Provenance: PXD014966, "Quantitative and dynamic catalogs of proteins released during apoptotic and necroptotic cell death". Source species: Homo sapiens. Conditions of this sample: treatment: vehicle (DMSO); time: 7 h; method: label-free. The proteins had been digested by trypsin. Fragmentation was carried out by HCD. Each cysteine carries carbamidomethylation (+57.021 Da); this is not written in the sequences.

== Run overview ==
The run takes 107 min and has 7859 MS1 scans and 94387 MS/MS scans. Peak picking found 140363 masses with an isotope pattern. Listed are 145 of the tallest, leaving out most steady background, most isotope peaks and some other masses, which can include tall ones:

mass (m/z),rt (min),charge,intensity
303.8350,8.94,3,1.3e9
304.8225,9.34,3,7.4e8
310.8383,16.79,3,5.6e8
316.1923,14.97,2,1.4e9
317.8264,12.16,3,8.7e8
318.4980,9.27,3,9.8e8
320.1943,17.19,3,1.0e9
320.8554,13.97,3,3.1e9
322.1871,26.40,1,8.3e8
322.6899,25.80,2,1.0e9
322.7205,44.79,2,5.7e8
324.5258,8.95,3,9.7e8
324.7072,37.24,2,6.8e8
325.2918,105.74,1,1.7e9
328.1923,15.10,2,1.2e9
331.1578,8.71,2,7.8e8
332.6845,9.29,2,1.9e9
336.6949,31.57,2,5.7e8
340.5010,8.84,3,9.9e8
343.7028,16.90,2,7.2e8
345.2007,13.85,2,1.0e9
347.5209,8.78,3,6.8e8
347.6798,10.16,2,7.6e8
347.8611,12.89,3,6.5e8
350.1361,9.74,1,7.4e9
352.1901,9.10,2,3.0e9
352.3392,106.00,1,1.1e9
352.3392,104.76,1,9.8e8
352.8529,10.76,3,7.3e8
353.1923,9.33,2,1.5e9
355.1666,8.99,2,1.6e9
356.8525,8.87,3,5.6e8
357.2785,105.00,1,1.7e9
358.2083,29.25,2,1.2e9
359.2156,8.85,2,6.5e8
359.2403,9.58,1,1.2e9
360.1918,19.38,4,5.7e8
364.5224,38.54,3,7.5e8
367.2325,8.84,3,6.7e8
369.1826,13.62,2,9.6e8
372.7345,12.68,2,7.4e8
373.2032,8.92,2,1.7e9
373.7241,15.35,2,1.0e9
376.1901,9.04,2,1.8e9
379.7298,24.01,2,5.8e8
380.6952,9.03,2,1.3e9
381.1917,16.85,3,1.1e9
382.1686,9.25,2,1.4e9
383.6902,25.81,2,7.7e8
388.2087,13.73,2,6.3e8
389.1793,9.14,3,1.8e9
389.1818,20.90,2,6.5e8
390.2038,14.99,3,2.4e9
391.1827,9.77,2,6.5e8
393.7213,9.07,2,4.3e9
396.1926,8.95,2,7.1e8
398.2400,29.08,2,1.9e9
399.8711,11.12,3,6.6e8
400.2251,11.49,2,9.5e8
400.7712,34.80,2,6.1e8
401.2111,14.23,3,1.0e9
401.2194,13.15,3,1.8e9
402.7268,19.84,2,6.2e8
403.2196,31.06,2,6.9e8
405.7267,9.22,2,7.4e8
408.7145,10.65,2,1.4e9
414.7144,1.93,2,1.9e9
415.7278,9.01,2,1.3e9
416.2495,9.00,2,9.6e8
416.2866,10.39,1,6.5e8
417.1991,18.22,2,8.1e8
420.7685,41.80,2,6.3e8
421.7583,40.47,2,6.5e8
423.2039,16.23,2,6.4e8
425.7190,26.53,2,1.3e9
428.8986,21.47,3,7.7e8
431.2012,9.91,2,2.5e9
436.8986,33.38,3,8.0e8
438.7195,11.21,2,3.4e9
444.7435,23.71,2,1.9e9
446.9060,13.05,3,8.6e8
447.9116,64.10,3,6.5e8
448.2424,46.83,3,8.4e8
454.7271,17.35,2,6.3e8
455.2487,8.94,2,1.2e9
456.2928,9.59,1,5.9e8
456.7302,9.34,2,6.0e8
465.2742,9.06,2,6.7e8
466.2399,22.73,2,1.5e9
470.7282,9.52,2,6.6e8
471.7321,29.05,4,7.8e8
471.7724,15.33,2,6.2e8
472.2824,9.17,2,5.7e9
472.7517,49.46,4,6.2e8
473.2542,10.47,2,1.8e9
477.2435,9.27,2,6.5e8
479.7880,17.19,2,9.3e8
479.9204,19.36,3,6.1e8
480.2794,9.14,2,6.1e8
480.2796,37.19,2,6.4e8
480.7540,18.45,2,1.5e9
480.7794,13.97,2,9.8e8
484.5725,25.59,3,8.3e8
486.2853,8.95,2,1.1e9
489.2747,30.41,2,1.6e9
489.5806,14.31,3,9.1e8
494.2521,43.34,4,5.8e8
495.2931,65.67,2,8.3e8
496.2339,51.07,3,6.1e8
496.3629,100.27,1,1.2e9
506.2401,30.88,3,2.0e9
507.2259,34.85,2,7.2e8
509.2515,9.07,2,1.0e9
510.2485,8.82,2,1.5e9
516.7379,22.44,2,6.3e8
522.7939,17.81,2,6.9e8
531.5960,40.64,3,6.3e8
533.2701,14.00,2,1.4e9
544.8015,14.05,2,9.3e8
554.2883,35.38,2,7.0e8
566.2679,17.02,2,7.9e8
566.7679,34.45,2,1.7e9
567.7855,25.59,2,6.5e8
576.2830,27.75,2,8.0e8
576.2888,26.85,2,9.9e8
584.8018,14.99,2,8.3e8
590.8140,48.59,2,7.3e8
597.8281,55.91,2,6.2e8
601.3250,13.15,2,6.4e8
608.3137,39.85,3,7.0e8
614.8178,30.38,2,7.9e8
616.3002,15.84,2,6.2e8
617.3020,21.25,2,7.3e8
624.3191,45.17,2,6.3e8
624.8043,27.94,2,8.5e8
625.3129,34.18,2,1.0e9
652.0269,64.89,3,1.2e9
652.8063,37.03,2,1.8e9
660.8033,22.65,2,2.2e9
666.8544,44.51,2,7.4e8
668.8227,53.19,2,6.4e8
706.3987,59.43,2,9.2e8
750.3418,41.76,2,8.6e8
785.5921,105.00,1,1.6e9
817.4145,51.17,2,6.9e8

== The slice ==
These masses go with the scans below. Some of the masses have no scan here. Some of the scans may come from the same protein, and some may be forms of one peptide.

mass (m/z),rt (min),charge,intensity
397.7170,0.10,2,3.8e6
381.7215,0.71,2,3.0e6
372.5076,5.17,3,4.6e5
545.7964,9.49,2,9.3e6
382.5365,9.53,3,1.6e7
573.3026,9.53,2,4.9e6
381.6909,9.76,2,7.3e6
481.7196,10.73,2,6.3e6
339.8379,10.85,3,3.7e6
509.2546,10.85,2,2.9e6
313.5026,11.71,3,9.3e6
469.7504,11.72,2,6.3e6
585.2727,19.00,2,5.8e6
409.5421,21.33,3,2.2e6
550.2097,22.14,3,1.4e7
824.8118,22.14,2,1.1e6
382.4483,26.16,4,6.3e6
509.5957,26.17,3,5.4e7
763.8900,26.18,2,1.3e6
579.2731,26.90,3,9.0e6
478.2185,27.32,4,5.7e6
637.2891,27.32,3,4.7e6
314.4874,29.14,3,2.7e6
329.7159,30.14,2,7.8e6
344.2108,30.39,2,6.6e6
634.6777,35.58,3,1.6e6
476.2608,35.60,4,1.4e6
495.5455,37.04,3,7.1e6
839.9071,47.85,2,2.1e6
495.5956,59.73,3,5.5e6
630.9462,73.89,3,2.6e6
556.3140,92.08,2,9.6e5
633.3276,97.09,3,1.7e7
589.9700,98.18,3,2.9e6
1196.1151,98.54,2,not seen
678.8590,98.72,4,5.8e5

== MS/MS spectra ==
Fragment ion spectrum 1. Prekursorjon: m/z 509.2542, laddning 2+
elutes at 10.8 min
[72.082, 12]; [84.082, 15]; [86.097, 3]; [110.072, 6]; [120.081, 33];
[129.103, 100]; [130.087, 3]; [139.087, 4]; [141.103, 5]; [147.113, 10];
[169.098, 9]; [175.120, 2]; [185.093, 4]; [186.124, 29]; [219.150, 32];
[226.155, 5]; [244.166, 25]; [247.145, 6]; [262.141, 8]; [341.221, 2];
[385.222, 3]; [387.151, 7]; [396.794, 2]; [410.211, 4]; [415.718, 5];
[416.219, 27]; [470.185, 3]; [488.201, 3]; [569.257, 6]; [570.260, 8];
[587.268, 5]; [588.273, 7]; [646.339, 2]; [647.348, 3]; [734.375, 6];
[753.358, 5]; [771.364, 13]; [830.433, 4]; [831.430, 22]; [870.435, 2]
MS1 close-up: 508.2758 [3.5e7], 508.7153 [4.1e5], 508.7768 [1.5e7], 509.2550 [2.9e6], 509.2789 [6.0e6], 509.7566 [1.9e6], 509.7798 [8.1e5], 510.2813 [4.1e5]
Peak annotations: y1 147.113, y3 385.222, y6 771.364, y7 870.435, b2 247.145, y1-H2O 129.103, y1-NH3 130.087, y6-H2O 753.358, a2 219.150, internal EEQ 387.151, imm. V 72.082, imm. K-NH3 84.082, imm. H 110.072, imm. F 120.081
Top hit: FVEEQHTK (99%)
From: Synapse-associated protein 1 (SYAP1, Q96A49)

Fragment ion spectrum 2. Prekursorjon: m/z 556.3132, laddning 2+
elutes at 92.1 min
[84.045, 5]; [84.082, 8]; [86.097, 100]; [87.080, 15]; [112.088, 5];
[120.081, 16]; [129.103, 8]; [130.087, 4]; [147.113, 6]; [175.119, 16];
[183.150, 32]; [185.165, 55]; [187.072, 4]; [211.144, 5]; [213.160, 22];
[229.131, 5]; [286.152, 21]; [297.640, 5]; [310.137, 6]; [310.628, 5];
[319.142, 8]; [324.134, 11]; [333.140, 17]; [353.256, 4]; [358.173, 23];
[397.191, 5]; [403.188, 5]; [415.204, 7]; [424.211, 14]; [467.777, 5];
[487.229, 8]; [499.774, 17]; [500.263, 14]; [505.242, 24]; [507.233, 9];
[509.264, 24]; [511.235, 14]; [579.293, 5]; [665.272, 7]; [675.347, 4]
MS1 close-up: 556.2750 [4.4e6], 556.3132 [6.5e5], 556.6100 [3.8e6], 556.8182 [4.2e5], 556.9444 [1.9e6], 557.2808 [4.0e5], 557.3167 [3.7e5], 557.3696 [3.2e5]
Peak annotations: y1 147.113, y8(2+) 499.774, b2 211.144, b3 358.173, y1-H2O 129.103, y1-NH3 130.087, y8-CH4SO(2+) 467.777, a2 183.150, imm. K-NH3 84.082, imm. L/I 86.097, imm. F 120.081
Top hit: IPM[+15.9949]LFLFSK (95%)
From: ER degradation-enhancing alpha-mannosidase-like protein 3 (EDEM3, Q9BZQ6)

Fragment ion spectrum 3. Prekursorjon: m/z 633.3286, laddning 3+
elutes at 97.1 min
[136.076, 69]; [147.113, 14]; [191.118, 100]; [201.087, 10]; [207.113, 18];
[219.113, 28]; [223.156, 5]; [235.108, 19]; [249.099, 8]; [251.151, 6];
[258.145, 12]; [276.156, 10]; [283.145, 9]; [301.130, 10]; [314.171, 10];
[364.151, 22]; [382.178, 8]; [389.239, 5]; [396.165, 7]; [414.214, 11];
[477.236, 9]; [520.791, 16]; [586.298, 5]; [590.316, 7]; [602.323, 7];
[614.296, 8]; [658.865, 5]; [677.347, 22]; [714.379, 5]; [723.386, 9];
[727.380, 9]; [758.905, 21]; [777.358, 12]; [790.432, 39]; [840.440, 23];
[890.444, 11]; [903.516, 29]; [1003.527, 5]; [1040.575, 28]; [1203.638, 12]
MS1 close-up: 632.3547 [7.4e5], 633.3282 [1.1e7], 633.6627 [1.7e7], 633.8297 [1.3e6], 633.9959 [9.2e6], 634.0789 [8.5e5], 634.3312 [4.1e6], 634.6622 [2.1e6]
Peak annotations: y1 147.113, y2 276.156, y3 389.239, y5 590.316, y6 677.347, y7 790.432, y8 903.516, y9 1040.575, y9(2+) 520.791, y10 1203.638, y10(2+) 602.323, y11(2+) 658.865, y12(2+) 723.386, y13(2+) 758.905, y14(2+) 840.440, b2 219.113, b3 382.178, y2-H2O 258.145, y12-H2O(2+) 714.379, a2 191.118, internal AE 201.087, internal YA-CO 207.113, internal HI-CO 223.156, internal YA 235.108, internal HI 251.151, internal YH 301.130, internal AEL 314.171, internal YAE 364.151, internal LYH 414.214, internal YAEL 477.236, imm. Y 136.076
Top hit: AFYAELYHIISSNLEK (99%)
From: Proteasome activator complex subunit 2 (PSME2, Q9UL46)

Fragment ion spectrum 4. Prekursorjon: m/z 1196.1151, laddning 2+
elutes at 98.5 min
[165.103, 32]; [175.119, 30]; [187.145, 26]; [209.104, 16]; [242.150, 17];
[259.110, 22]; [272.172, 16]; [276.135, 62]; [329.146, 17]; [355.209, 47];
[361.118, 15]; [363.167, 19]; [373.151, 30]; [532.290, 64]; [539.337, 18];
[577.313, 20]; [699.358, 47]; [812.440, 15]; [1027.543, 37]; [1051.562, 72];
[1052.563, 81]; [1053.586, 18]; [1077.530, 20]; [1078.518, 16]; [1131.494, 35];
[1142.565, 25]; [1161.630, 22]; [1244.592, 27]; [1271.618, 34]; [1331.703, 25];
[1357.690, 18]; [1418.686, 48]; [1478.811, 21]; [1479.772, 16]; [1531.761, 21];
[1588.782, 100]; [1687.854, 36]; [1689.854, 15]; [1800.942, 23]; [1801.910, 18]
Peak annotations: y3 355.209, y5 539.337, y6 699.358, y7 812.440, y9 1027.543, y10 1142.565, y11 1271.618, y12 1418.686, y13 1531.761, y14 1588.782, y15 1687.854, y16 1800.942, b19-H2O(2+) 1078.518
Top hit: AREAYLVGLFEDTNLCAIHAK (99%)
From: Histone H3-7 (H3-7, Q5TEC6)

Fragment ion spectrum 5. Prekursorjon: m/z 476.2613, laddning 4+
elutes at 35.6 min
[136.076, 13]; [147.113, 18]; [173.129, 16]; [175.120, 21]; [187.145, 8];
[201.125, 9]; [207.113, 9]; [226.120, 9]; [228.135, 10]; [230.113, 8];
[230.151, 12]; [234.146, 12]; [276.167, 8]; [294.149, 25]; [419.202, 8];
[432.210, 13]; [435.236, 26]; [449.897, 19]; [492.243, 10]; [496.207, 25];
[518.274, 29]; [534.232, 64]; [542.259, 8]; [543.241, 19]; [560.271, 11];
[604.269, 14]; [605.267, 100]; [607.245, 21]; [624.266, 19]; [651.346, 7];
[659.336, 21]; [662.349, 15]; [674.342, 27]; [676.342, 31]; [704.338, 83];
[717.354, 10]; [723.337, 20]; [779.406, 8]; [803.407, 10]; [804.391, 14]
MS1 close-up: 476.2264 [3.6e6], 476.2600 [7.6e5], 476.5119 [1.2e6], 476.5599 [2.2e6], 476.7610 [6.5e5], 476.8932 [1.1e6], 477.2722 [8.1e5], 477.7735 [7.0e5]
Peak annotations: y1 147.113, y2 234.146, y12(2+) 674.342, y12(3+) 449.897, b2 201.125, a2 173.129
Top hit: VTQLLPQNVHSHNSISK (35%)
From: Transcription termination factor 2 (TTF2, Q9UNY4), if the peptide is right

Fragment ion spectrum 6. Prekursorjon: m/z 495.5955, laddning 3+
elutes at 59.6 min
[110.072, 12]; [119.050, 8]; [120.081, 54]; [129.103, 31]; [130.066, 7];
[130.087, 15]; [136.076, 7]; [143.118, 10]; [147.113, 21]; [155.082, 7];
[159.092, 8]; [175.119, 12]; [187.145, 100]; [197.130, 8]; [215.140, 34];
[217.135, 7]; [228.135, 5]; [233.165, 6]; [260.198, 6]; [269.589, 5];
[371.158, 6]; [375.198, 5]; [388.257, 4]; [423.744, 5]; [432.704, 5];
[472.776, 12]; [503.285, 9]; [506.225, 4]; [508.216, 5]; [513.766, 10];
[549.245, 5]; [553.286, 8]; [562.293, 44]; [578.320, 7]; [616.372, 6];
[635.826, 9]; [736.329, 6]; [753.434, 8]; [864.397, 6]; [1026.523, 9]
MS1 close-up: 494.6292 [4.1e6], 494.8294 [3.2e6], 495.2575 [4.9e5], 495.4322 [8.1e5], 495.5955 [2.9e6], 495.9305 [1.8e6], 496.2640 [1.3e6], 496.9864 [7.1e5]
Peak annotations: y1 147.113, y2 260.198, y3 388.257, y4 503.285, y5 616.372, y6 753.434, y9 1026.523, y9(2+) 513.766, y10(2+) 562.293, y10(3+) 375.198, y11(2+) 635.826, b2 215.140, y1-H2O 129.103, y1-NH3 130.087, y10-H2O(2+) 553.286, b2-H2O 197.130, a2 187.145, internal PG 155.082, internal PGTD 371.158, internal PGTDH 508.216, imm. H 110.072, imm. F 120.081
Top hit: TLFPGTDHIDQLK (99%)
From: Mitogen-activated protein kinase 14 (MAPK14, Q16539)

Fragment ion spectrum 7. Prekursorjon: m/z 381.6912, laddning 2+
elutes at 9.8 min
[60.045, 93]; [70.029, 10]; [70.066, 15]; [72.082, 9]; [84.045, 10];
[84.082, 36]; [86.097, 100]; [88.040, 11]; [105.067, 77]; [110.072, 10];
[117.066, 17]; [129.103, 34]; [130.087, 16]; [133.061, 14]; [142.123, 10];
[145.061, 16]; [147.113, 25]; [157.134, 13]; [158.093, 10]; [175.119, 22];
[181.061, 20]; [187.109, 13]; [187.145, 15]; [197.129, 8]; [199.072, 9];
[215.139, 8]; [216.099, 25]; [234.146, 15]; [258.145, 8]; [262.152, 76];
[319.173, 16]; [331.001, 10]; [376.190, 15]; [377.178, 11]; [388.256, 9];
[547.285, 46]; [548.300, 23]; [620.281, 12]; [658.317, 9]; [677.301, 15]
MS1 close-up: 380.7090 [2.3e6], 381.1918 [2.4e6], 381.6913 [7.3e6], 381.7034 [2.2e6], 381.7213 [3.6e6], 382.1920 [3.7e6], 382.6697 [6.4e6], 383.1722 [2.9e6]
Peak annotations: y1 175.119, y2 262.152, y3 377.178, y5 547.285, b2 216.099, y1-NH3 158.093, y6-NH3 658.317, b2-NH3 199.072, a1 60.045, imm. Q-NH3 84.045, imm. L/I 86.097, imm. D 88.040
Top hit: SQGLDSR (70%)
From: Cytoskeleton-associated protein 4 (CKAP4, Q07065), if the peptide is right

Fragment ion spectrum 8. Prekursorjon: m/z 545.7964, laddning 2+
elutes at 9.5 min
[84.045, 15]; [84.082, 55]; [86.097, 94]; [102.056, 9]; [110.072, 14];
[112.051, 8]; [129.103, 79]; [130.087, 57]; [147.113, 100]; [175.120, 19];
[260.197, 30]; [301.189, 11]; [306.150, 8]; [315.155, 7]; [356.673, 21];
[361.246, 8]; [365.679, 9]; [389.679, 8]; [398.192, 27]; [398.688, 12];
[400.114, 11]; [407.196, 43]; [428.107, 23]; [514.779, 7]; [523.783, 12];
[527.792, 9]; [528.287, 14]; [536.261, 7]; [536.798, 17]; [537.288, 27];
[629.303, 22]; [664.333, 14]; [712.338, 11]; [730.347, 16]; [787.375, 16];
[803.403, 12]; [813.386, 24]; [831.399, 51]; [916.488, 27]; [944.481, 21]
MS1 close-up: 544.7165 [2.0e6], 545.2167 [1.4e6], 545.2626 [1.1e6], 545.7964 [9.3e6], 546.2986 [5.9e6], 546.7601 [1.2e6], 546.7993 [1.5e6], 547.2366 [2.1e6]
Peak annotations: y1 147.113, y2 260.197, y3 361.246, b5 629.303, b5(2+) 315.155, b6 730.347, b6(2+) 365.679, b7 831.399, b8 944.481, y1-H2O 129.103, y1-NH3 130.087, b5-H2O(2+) 306.150, b6-H2O 712.338, b6-H2O(2+) 356.673, b7-H2O 813.386, b7-H2O(2+) 407.196, a7 803.403, a8 916.488, precursor-H2O(2+) 536.798, precursor-NH3(2+) 537.288, imm. E-H2O 84.045, imm. K-NH3 84.082, imm. L/I 86.097, imm. E 102.056
Top hit: RENTQTTIK (98%)
From: Heterogeneous nuclear ribonucleoprotein K (HNRNPK, P61978)

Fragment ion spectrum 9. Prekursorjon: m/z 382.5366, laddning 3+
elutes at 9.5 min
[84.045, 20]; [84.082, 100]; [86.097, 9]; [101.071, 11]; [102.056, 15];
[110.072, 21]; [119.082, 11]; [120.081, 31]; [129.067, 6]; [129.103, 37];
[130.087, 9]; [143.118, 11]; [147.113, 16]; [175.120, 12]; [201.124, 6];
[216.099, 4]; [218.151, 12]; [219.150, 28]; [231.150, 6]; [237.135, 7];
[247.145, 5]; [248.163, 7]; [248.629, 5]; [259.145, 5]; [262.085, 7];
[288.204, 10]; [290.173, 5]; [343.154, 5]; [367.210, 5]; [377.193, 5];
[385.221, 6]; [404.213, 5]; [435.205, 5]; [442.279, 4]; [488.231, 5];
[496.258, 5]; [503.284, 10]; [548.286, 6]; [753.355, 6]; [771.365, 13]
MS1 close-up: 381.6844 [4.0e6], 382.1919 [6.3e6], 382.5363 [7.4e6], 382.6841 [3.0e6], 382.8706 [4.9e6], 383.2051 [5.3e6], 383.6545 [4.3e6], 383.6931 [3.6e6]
Against scan 1, this peptide measures about 128.09 Da heavier. Shared peaks include that scan's y1, y3 and y6.
Peak annotations: y1 147.113, y2 248.163, y3 385.221, y6 771.365, y1-H2O 129.103, y1-NH3 130.087, y3-H2O 367.210, y4-NH3 496.258, y4-NH3(2+) 248.629, y6-H2O 753.355, b2-NH3 259.145, imm. E-H2O 84.045, imm. K-NH3 84.082, imm. Q 101.071, imm. E 102.056, imm. H 110.072, imm. F 120.081
Top hit: KFVEEQHTK (99%)
From: Synapse-associated protein 1 (SYAP1, Q96A49)

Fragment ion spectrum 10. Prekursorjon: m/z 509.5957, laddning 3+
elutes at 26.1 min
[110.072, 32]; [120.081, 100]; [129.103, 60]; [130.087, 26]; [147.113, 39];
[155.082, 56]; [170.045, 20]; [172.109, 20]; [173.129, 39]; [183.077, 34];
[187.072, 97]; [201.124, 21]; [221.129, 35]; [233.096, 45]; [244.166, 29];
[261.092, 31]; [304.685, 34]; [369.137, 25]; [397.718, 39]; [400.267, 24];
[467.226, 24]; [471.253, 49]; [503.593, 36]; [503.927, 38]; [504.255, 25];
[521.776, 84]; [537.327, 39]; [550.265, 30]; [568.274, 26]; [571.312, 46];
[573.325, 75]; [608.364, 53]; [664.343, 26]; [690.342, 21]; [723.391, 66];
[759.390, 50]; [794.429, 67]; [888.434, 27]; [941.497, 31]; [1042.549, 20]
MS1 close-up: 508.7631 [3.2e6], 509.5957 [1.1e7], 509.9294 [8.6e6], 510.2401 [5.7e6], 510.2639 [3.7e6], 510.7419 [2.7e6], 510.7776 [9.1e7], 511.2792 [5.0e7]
Peak annotations: y1 147.113, y2 244.166, y3 400.267, y4 537.327, y5 608.364, y5(2+) 304.685, y6 723.391, y7 794.429, y7(2+) 397.718, y8 941.497, y8(2+) 471.253, y9 1042.549, y9(2+) 521.776, y10(2+) 571.312, y12(2+) 664.343, y1-H2O 129.103, y1-NH3 130.087, b2-NH3 183.077, b4-NH3 369.137, b5-H2O 467.226, b6-H2O 568.274, a2 172.109, precursor-H2O(3+) 503.593, internal VT-CO 173.129, internal GE 187.072, internal VT 201.124, imm. H 110.072, imm. F 120.081, precursor-H2O(3+)+i 503.927
Top hit: QAGEVTFADAHRPK (99%)
From: Serine/arginine-rich splicing factor 5 (SRSF5, Q13243)

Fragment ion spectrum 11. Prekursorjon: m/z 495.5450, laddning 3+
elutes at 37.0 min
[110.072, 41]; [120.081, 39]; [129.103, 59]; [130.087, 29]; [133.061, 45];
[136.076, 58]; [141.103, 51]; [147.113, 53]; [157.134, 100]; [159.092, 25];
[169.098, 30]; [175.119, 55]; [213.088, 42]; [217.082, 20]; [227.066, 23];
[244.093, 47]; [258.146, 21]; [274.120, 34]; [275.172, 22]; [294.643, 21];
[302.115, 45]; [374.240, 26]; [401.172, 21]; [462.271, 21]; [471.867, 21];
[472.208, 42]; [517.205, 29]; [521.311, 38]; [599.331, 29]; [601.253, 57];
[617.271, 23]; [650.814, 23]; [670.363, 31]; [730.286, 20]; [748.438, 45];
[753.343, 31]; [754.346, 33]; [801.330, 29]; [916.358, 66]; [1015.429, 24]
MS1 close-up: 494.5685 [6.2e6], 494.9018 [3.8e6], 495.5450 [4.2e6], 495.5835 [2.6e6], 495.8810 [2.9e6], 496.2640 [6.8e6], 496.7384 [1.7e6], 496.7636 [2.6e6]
Peak annotations: y1 175.119, y3 472.208, y4 601.253, y5 730.286, y6 801.330, y6(2+) 401.172, y7 916.358, y8 1015.429, y11(3+) 471.867, b2 169.098, a2 141.103, imm. H 110.072, imm. W 159.092
Top hit: APDWVDAEECHR (99%)
From: Hepatocyte growth factor-regulated tyrosine kinase substrate (HGS, O14964)

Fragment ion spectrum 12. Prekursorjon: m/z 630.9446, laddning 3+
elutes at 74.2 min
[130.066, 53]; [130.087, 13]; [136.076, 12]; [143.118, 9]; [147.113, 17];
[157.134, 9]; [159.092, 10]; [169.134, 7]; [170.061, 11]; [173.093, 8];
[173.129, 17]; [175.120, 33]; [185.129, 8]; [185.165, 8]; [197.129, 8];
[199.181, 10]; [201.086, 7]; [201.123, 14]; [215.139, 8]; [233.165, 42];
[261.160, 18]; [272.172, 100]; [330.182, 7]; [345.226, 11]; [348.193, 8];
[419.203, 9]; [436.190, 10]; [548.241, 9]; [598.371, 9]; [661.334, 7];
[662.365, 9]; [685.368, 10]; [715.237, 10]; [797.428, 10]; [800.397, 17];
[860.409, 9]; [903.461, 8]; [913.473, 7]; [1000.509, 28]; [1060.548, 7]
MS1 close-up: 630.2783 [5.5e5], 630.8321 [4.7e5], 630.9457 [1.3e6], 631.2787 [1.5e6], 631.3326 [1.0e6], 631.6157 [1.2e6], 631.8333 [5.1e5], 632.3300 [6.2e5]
Peak annotations: nothing assigned
Top hit: none found

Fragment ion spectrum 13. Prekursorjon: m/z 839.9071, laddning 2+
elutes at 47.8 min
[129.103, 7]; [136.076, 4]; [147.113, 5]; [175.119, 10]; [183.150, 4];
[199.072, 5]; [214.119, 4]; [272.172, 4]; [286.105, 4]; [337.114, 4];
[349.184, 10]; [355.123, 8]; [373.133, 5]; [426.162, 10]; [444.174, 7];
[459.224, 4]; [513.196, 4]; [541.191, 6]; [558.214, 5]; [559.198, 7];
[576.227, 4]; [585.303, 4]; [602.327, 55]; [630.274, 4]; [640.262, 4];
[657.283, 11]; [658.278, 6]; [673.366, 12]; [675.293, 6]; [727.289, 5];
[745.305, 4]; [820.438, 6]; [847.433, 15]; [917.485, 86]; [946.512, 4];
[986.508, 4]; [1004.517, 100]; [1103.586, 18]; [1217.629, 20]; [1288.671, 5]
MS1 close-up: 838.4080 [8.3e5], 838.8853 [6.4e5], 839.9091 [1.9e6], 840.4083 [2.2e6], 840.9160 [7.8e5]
Peak annotations: y1 175.119, y3 349.184, y6 602.327, y7 673.366, y8 820.438, y9 917.485, y10 1004.517, y11 1103.586, y12 1217.629, y13 1288.671, b6 576.227, b7 675.293, y6-NH3 585.303, y10-H2O 986.508, b2-H2O 199.072, b3-H2O 286.105, b4-H2O 373.133, b5-H2O 444.174, b6-H2O 558.214, b6-NH3 559.198, b7-H2O 657.283, b8-NH3 745.305, internal NV 214.119
Top hit: ESSSANVSPFAPGVSSR (99%)
From: HEAT repeat-containing protein 5B (HEATR5B, Q9P2D3)

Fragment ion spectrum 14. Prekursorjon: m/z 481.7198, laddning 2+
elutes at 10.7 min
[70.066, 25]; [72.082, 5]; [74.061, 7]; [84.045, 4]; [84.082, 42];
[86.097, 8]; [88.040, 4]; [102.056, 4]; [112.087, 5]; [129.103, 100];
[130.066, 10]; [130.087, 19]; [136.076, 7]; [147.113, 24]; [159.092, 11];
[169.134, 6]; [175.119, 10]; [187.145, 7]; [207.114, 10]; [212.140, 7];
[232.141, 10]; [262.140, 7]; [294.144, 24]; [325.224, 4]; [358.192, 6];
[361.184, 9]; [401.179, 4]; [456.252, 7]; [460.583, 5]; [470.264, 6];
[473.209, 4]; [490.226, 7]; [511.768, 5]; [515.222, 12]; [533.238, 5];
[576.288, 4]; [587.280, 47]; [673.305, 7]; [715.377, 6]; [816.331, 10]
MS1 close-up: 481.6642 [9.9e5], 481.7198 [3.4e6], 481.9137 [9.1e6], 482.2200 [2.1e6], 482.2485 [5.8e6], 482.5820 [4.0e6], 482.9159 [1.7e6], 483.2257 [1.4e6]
Peak annotations: y1 147.113, y2 262.140, b3 401.179, b4 515.222, b6 816.331, y1-H2O 129.103, y1-NH3 130.087, precursor-NH3(2+) 473.209, imm. E-H2O 84.045, imm. K-NH3 84.082, imm. D 88.040, imm. E 102.056, imm. R-NH3 112.087, imm. W 159.092
Top hit: RDENWDK (95%)
From: Synapse-associated protein 1 (SYAP1, Q96A49)
Probable co-eluting peptide: M[+15.9949]KQEPVKPEEGR, charge 3, m/z 481.91; its peaks: y1 175.119, y2 232.141, y3 361.184, y4 490.226, b4 533.238, y5 587.280, y6 715.377

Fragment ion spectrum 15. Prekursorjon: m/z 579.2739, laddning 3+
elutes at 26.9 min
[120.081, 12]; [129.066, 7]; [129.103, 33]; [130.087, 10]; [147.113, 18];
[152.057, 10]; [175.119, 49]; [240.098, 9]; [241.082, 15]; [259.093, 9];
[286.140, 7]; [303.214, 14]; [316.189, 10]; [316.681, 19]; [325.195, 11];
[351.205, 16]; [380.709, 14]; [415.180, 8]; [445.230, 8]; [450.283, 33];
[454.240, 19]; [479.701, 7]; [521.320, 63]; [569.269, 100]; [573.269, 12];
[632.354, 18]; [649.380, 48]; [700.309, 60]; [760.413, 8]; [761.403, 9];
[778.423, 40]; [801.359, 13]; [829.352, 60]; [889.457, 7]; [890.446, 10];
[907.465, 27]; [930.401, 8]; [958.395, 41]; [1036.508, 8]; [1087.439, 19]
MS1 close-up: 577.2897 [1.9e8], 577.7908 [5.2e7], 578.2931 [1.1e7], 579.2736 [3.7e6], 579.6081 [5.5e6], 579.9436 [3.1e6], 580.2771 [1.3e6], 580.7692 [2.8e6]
Peak annotations: y1 175.119, y2 303.214, y3 450.283, y4 521.320, y5 649.380, y6 778.423, y7 907.465, y8 1036.508, b3 325.195, b4 454.240, b5 569.269, b6 700.309, b7 829.352, b7(2+) 415.180, b8 958.395, b8(2+) 479.701, b9 1087.439, y5-NH3 632.354, y5-NH3(2+) 316.681, y6-H2O 760.413, y6-H2O(2+) 380.709, y7-H2O 889.457, y7-NH3 890.446, y7-H2O(2+) 445.230, a7 801.359, a8 930.401, precursor-H2O(3+) 573.269, internal EE-H2O 241.082, internal EE 259.093, imm. F 120.081
Top hit: RPAEDMEEEQAFKR (99%)
From: Heterogeneous nuclear ribonucleoprotein K (HNRNPK, P61978)

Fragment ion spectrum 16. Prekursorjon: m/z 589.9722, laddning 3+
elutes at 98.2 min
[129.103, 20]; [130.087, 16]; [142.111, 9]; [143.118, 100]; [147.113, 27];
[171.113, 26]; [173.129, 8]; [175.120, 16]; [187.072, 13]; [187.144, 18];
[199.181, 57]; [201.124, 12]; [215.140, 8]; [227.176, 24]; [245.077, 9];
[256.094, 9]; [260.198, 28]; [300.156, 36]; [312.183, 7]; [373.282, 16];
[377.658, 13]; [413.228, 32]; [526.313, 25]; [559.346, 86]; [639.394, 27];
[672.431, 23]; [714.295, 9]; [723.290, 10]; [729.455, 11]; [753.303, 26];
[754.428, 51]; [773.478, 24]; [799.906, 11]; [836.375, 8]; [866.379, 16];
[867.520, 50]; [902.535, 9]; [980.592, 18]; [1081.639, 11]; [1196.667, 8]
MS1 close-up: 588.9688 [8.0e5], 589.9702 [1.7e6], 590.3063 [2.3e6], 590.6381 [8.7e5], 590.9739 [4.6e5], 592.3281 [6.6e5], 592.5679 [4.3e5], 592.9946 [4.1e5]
Peak annotations: y1 147.113, y2 260.198, y3 373.282, y3(2+) 187.144, y5 559.346, y6 672.431, y7 773.478, b2 227.176, b7 753.303, b8 866.379, y1-H2O 129.103, y1-NH3 130.087, a2 199.181, internal IG-CO 143.118, internal IG 171.113, internal LS-CO 173.129, internal GE 187.072, internal LS 201.124, internal TI 215.140, internal IGE 300.156
Top hit: ILSISADIETIGEILK plus an iron(III) ion in place of three protons (+52.911 Da), site not determined (90%)
From: Heterogeneous nuclear ribonucleoprotein K (HNRNPK, P61978)

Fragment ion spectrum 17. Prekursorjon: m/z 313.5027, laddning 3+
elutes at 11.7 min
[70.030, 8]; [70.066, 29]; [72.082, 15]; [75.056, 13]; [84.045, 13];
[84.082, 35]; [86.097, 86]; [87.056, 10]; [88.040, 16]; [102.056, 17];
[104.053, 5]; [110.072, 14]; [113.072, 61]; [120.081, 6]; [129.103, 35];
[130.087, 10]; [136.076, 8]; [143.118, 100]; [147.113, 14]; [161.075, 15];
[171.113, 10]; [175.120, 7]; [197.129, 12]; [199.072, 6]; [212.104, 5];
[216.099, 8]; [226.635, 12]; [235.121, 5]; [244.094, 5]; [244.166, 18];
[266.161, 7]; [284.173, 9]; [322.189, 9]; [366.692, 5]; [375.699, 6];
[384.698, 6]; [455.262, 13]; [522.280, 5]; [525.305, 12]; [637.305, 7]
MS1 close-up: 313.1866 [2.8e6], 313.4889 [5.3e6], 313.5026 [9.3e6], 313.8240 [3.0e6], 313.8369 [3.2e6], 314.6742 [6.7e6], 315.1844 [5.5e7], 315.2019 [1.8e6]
Peak annotations: y1 147.113, y4 525.305, y6(2+) 384.698, b2 171.113, y1-H2O 129.103, y1-NH3 130.087, y6-H2O(2+) 375.699, a2 143.118, imm. E-H2O 84.045, imm. K-NH3 84.082, imm. L/I 86.097, imm. N 87.056, imm. E 102.056, imm. Y 136.076
Top hit: GINESYKK (90%)
From: Palmitoyl-protein thioesterase 1 (PPT1, P50897)

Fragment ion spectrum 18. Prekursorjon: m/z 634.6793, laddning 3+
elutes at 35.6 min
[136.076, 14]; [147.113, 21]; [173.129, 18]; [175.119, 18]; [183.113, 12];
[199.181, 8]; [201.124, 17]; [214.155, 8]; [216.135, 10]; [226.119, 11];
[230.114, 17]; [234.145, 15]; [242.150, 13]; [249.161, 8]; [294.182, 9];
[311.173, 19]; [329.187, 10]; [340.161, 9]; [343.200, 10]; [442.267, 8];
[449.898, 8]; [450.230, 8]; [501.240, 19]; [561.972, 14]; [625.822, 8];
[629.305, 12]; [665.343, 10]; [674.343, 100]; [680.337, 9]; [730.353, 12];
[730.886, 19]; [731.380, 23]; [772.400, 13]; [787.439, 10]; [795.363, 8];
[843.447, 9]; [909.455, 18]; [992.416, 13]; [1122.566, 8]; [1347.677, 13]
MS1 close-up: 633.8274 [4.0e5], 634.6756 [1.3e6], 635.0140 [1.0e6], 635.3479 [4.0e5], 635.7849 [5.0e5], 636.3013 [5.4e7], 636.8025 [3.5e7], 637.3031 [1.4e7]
Peak annotations: y1 147.113, y2 234.145, y7 772.400, y8 909.455, y10 1122.566, y11(2+) 625.822, y12 1347.677, y12(2+) 674.343, y13(2+) 730.886, b2 201.124, b3 329.187, b4 442.267, y2-H2O 216.135, y12-H2O(2+) 665.343, b2-H2O 183.113, b3-H2O 311.173, a2 173.129, internal QL-CO 214.155, internal PQ 226.119, internal TQ 230.114, internal QL 242.150, internal PQN 340.161, internal TQL 343.200
Top hit: VTQLLPQNVHSHNSISK (99%)
From: Transcription termination factor 2 (TTF2, Q9UNY4)

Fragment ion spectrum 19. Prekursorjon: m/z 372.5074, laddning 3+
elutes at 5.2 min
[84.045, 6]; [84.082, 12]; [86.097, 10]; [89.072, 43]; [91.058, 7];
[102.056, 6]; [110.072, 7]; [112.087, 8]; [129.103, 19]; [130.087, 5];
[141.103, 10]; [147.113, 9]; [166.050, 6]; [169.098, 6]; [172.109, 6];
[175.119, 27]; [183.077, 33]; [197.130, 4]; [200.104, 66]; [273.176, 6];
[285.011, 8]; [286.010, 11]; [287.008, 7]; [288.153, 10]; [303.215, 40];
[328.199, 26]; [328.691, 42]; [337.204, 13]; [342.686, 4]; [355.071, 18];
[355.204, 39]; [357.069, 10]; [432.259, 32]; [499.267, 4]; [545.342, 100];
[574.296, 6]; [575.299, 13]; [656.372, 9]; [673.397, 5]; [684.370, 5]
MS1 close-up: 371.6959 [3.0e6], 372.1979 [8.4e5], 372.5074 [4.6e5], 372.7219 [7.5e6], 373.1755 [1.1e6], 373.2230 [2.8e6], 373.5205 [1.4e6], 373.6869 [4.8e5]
Peak annotations: y1 175.119, imm. E-H2O 84.045, imm. E 102.056, imm. H 110.072, imm. R-NH3 112.087
Top hit: TSAGHEEGATR (60%)
From: Maestro heat-like repeat-containing protein family member 1 (MROH1, Q8NDA8), if the peptide is right

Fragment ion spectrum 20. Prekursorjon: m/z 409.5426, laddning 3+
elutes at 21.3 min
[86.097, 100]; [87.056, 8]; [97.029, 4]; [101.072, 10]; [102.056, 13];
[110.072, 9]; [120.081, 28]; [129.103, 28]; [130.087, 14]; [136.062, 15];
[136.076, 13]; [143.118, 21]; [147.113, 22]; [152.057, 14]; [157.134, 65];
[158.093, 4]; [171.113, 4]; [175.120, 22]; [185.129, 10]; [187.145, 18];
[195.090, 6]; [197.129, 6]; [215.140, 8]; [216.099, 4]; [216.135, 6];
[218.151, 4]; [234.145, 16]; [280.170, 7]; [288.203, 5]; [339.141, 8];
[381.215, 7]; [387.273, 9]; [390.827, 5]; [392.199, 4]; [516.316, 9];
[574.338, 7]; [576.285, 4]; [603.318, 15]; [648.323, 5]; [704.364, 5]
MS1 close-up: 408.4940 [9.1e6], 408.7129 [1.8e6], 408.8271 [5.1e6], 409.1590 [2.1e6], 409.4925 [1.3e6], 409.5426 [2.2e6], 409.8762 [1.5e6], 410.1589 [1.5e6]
Peak annotations: y1 175.120, y2 288.203, y3 387.273, y4 516.316, b2 195.090, b4 339.141, y1-NH3 158.093, imm. L/I 86.097, imm. E 102.056, imm. H 110.072
Top hit: GHGSPSTSEVLR (99%)
From: GPI ethanolamine phosphate transferase 2, catalytic subunit (PIGG, Q5H8A4)

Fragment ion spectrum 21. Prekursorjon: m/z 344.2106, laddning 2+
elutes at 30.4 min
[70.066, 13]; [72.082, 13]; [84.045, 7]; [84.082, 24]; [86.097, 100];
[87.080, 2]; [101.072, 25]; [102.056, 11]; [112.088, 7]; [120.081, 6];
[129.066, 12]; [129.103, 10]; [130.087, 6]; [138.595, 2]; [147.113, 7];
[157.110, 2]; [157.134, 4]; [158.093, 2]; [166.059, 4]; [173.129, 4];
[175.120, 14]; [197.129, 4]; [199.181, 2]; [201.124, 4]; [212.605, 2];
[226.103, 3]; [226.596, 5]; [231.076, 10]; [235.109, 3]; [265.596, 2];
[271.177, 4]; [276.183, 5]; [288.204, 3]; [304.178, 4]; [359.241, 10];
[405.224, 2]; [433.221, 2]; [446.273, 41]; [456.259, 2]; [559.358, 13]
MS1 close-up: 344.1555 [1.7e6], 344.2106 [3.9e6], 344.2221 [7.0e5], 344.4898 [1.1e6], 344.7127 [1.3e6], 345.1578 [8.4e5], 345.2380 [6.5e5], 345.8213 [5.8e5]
Peak annotations: y1 175.120, y2 288.204, y3 359.241, y4 446.273, y5 559.358, b2 129.066, y1-H2O 157.110, y1-NH3 158.093, y2-NH3 271.177, a2 101.072, internal LS-CO 173.129, internal LS 201.124, imm. L/I 86.097, imm. R-NH3 112.088
Top hit: GALSALR (99%)
From: Hepatocyte growth factor-regulated tyrosine kinase substrate (HGS, O14964)

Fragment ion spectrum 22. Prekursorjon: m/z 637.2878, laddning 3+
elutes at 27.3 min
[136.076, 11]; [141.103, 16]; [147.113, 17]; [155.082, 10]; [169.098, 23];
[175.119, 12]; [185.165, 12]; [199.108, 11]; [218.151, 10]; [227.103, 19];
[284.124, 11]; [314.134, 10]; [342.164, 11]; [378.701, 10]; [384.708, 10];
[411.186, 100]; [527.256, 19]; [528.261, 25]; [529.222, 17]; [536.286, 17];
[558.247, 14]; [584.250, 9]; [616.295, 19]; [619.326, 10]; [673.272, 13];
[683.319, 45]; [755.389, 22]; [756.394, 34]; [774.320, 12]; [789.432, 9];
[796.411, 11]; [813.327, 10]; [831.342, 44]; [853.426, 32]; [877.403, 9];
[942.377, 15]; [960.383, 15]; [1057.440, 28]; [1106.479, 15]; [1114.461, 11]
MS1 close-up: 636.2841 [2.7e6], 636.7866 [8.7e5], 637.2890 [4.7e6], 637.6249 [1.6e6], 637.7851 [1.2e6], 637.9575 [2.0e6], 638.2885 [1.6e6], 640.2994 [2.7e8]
Peak annotations: y1 147.113, y4 558.247, y5 673.272, y6 774.320, y7 831.342, y8 960.383, y9 1057.440, y9(2+) 529.222, y10 1114.461, b5 536.286, b6 683.319, b6(2+) 342.164, b7 796.411, b8 853.426, y7-H2O 813.327, y8-H2O 942.377, b6-CH4SO 619.326, b8-CH4SO 789.432, a2 185.165, internal GP 155.082, internal PE-CO 199.108, internal PE 227.103, internal GPE 284.124
Top hit: VLDHAM[+15.9949]IGPEGTDNCHK (99%)
From: Beta-catenin-like protein 1 (CTNNBL1, Q8WYA6)

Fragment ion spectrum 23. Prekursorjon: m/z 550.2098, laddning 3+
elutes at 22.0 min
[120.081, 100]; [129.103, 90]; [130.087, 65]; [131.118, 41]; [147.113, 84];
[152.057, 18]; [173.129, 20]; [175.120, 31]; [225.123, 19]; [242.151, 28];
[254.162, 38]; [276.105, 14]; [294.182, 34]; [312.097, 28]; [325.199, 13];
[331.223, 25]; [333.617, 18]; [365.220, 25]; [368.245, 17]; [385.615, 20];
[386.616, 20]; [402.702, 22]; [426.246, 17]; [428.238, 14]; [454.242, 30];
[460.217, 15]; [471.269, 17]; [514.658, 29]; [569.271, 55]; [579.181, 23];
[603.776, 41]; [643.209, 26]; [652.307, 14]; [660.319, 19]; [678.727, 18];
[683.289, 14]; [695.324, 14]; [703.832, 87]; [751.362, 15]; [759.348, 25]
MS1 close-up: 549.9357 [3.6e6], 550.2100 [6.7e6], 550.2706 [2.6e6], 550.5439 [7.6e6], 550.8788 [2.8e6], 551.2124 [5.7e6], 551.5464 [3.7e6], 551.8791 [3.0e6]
Peak annotations: y1 147.113, y2 294.182, y3 365.220, y6 751.362, b2 254.162, b3 325.199, b4 454.242, y1-H2O 129.103, y1-NH3 130.087, a4 426.246, imm. F 120.081
Top hit: RPAEDM[+15.9949]EEEQAFK, carrying an iron(III) ion in place of three protons (+52.911 Da) at an undetermined site (90%)
From: Heterogeneous nuclear ribonucleoprotein K (HNRNPK, P61978)

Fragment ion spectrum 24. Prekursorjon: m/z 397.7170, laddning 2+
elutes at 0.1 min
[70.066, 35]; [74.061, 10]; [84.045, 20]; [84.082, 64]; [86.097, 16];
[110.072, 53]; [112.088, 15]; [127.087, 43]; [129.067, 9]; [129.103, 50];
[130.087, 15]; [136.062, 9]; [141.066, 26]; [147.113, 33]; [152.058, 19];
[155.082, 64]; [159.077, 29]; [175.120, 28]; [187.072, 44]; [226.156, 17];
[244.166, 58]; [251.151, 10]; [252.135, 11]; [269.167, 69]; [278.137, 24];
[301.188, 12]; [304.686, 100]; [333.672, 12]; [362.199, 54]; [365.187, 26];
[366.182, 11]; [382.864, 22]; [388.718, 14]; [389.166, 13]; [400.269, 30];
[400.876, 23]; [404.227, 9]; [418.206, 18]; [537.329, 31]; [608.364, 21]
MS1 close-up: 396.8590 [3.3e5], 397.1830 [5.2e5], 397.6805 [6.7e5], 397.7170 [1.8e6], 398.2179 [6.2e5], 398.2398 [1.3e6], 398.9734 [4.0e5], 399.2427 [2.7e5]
Compared with scan 10, this peptide measures about 732.35 Da lighter. Shared peaks include that scan's y1, y2, y3, y4, y5 and y5(2+).
Peak annotations: y1 147.113, y2 244.166, y3 400.269, y4 537.329, y4(2+) 269.167, y5 608.364, y5(2+) 304.686, y6(2+) 362.199, b2 187.072, y1-H2O 129.103, y1-NH3 130.087, y2-H2O 226.156, a2 159.077, imm. P 70.066, imm. K-NH3 84.082, imm. H 110.072, imm. R-NH3 112.088
Top hit: ADAHRPK (99%)
From: Serine/arginine-rich splicing factor 5 (SRSF5, Q13243)

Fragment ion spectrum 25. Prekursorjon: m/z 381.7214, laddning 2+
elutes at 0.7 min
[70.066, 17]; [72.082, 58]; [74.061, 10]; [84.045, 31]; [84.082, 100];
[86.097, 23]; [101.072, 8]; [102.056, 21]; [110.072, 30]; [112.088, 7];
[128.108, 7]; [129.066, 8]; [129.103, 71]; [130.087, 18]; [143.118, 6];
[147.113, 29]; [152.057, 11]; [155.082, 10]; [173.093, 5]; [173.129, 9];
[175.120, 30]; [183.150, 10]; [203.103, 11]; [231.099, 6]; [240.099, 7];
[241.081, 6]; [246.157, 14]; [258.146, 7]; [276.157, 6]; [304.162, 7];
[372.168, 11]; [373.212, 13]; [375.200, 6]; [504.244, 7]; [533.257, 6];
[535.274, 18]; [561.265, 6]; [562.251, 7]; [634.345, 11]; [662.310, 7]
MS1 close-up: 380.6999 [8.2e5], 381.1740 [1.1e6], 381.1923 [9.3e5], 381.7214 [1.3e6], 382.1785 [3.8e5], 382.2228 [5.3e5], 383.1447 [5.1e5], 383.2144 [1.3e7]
Peak annotations: y1 147.113, y2 276.157, y5 535.274, y6 634.345, y1-H2O 129.103, y1-NH3 130.087, y2-H2O 258.146, precursor-NH3(2+) 373.212, imm. V 72.082, imm. T 74.061, imm. E-H2O 84.045, imm. K-NH3 84.082, imm. E 102.056
Top hit: KVGTTEK (98%)
From: Beta-catenin-like protein 1 (CTNNBL1, Q8WYA6)

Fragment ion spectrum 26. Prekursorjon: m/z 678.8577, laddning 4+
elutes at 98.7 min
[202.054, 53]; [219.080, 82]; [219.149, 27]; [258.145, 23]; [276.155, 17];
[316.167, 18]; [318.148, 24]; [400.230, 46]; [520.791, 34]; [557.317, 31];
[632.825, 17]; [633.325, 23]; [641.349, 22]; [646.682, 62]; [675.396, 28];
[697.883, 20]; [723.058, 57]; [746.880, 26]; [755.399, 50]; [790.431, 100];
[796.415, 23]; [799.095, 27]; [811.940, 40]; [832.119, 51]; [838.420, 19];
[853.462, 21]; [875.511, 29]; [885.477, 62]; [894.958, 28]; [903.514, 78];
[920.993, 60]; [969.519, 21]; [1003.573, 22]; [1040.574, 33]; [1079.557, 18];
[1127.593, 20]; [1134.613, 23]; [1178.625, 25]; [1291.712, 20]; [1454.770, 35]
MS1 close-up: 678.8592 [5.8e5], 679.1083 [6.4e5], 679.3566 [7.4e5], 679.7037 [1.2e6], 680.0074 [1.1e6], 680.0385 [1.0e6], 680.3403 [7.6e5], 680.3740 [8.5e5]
Against scan 3, the neutral mass is about 814.44 Da heavier. Recurring here: scan 3's y2, y7, y8, y9 and y9(2+).
Peak annotations: y2 276.155, y7 790.431, y8 903.514, y9 1040.574, y9(2+) 520.791, y16(3+) 633.325, y18(3+) 723.058, y20(3+) 799.095, y21(3+) 832.119, b2 219.080, b3 318.148, b13(2+) 755.399, y2-H2O 258.145, b13-NH3(2+) 746.880
Top hit: AM[+15.9949]VLDLRAFYAELYHIISSNLEK (90%)
From: Proteasome activator complex subunit 2 (PSME2, Q9UL46)
Probable co-eluting peptide: VPAFLDLFMQSLFKPGAR, charge 3, m/z 679.71; its peaks: y4 400.230, y6 675.396, y8 875.511, y9 1003.573, y10 1134.613

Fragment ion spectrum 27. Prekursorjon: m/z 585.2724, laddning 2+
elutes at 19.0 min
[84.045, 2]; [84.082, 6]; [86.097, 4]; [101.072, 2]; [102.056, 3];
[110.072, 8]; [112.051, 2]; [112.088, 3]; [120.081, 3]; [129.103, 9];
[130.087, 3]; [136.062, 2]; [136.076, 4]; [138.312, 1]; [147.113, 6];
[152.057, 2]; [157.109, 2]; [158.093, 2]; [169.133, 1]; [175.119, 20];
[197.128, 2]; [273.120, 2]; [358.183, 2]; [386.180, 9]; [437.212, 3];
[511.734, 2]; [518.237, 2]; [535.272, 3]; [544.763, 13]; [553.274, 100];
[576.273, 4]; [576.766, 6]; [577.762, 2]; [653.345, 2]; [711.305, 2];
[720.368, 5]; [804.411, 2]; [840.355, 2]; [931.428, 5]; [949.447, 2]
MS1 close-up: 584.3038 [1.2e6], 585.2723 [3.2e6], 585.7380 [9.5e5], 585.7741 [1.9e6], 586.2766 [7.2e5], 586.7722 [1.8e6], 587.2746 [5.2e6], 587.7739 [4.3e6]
Peak annotations: y1 175.119, b4 386.180, y1-H2O 157.109, y1-NH3 158.093, y2-NH3 273.120, y6-CH4SO 720.368, b9-CH4SO 931.428, a4 358.183, precursor-CH4SO(2+) 553.274, precursor-H2O(2+) 576.273, precursor-NH3(2+) 576.766, imm. L/I 86.097, imm. R-NH3 112.088, imm. Y 136.076
Top hit: RGGDLM[+15.9949]AYDR (60%)
From: Heterogeneous nuclear ribonucleoprotein K (HNRNPK, P61978), if the peptide is right

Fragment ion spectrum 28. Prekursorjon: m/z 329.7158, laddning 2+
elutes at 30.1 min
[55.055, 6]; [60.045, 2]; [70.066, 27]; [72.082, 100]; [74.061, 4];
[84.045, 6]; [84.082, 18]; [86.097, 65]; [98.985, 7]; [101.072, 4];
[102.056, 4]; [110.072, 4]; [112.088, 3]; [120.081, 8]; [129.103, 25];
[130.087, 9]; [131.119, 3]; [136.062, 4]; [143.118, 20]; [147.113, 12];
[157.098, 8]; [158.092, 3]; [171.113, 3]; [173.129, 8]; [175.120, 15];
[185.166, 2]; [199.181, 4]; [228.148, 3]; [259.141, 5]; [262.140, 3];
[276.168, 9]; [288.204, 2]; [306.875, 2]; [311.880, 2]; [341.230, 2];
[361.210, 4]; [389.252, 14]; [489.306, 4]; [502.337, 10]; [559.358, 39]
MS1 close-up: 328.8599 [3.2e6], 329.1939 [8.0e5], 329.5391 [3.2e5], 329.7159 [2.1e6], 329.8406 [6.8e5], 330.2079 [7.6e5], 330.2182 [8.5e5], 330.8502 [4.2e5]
Peak annotations: y1 147.113, y4 389.252, y5 502.337, y6 559.358, b2 157.098, y1-NH3 130.087, a2 129.103, internal GI-CO 143.118, internal GI 171.113, imm. V 72.082, imm. K-NH3 84.082, imm. L/I 86.097
Top hit: VGIKGGK (45%); or VIGKGGK (30%)
The order of two neighbouring residues is in doubt.

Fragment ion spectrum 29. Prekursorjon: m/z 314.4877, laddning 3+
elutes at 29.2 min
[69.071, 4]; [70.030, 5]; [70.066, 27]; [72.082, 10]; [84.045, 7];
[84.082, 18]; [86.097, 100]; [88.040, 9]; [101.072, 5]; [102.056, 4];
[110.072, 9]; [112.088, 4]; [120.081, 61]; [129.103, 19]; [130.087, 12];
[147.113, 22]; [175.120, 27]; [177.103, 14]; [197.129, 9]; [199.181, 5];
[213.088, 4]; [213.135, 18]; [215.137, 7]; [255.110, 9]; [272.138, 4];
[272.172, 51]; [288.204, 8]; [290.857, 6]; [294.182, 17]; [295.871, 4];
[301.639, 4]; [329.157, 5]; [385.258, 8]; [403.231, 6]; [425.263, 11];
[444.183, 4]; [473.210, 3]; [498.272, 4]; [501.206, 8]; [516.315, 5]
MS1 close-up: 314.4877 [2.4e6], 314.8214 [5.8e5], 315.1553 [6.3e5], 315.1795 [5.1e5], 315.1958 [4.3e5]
Peak annotations: y1 147.113, y2 294.182, y4 498.272, b2 272.138, b3 329.157, b4 444.183, b5 501.206, y1-H2O 129.103, y1-NH3 130.087, b2-NH3 255.110, a1 88.040, a5 473.210, imm. K-NH3 84.082, imm. R-NH3 112.088, imm. F 120.081
Top hit: DRGN[+0.9840]GFFK (98%)
From: RNA polymerase II-associated protein 3 (RPAP3, Q9H6T3)

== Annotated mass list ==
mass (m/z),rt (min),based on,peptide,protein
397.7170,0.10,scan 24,ADAHRPK,SRSF5
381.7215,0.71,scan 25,KVGTTEK,CTNNBL1
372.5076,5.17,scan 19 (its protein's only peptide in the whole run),TSAGHEEGATR (uncertain),"MROH1, if the peptide is right (rests on one peptide)"
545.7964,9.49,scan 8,RENTQTTIK,HNRNPK
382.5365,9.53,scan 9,KFVEEQHTK,SYAP1
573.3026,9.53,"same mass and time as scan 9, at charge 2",KFVEEQHTK,SYAP1
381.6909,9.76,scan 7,SQGLDSR (uncertain),"CKAP4, if the peptide is right"
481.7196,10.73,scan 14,RDENWDK,SYAP1
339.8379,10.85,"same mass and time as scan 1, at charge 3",FVEEQHTK,SYAP1
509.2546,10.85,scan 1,FVEEQHTK,SYAP1
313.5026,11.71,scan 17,GINESYKK,PPT1
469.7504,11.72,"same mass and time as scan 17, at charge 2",GINESYKK,PPT1
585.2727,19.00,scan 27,RGGDLM[+15.9949]AYDR (uncertain),"HNRNPK, if the peptide is right"
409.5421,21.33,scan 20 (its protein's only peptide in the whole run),GHGSPSTSEVLR,PIGG (rests on one peptide)
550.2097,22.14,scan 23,"RPAEDM[+15.9949]EEEQAFK, carrying an iron(III) ion in place of three protons (+52.911 Da) at an undetermined site",HNRNPK
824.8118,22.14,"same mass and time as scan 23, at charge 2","RPAEDM[+15.9949]EEEQAFK plus an iron(III) ion in place of three protons (+52.911 Da), site not determined",HNRNPK
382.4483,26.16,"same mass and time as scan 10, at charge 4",QAGEVTFADAHRPK,SRSF5
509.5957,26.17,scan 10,QAGEVTFADAHRPK,SRSF5
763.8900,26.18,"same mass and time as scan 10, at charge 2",QAGEVTFADAHRPK,SRSF5
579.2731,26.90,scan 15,RPAEDMEEEQAFKR,HNRNPK
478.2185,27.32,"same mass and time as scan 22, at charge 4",VLDHAM[+15.9949]IGPEGTDNCHK,CTNNBL1
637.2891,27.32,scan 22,VLDHAM[+15.9949]IGPEGTDNCHK,CTNNBL1
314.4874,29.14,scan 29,DRGN[+0.9840]GFFK,RPAP3
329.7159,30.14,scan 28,VGIKGGK (only a guess),-
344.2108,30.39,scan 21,GALSALR,HGS
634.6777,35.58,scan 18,VTQLLPQNVHSHNSISK,TTF2
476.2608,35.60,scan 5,VTQLLPQNVHSHNSISK (only a guess),"TTF2, if the peptide is right"
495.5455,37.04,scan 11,APDWVDAEECHR,HGS
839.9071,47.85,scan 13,ESSSANVSPFAPGVSSR,HEATR5B
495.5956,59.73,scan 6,TLFPGTDHIDQLK,MAPK14
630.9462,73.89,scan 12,unassigned,-
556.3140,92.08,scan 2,IPM[+15.9949]LFLFSK,EDEM3
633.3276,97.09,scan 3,AFYAELYHIISSNLEK,PSME2
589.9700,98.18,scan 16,ILSISADIETIGEILK with an iron(III) ion in place of three protons (+52.911 Da); the site is not settled,HNRNPK
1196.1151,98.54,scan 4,AREAYLVGLFEDTNLCAIHAK,H3-7
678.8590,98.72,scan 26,AM[+15.9949]VLDLRAFYAELYHIISSNLEK,PSME2

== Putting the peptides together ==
- Scans 1, 9 and 14: 3 peptides of Synapse-associated protein 1 (SYAP1, Q96A49). These scans cover residues 110-118 and 336-342 of its 352 residues.
- Scans 3 and 26: 2 peptides of Proteasome activator complex subunit 2 (PSME2, Q9UL46). These scans cover residues 204-226 of its 239 residues.
- Scans 8, 15, 16 and 23: 4 peptides of Heterogeneous nuclear ribonucleoprotein K (HNRNPK, P61978). These scans cover residues 22-35, 87-102 and 171-179 of its 463 residues. Scan 27 may belong here too.
- Scans 10 and 24: 2 peptides of Serine/arginine-rich splicing factor 5 (SRSF5, Q13243). These scans cover residues 130-143 of its 272 residues.
- Scans 11 and 21: 2 peptides of Hepatocyte growth factor-regulated tyrosine kinase substrate (HGS, O14964). These scans cover residues 157-168 and 482-488 of its 777 residues.
- Scans 22 and 25: 2 peptides of Beta-catenin-like protein 1 (CTNNBL1, Q8WYA6). These scans cover residues 356-372 and 395-401 of its 563 residues.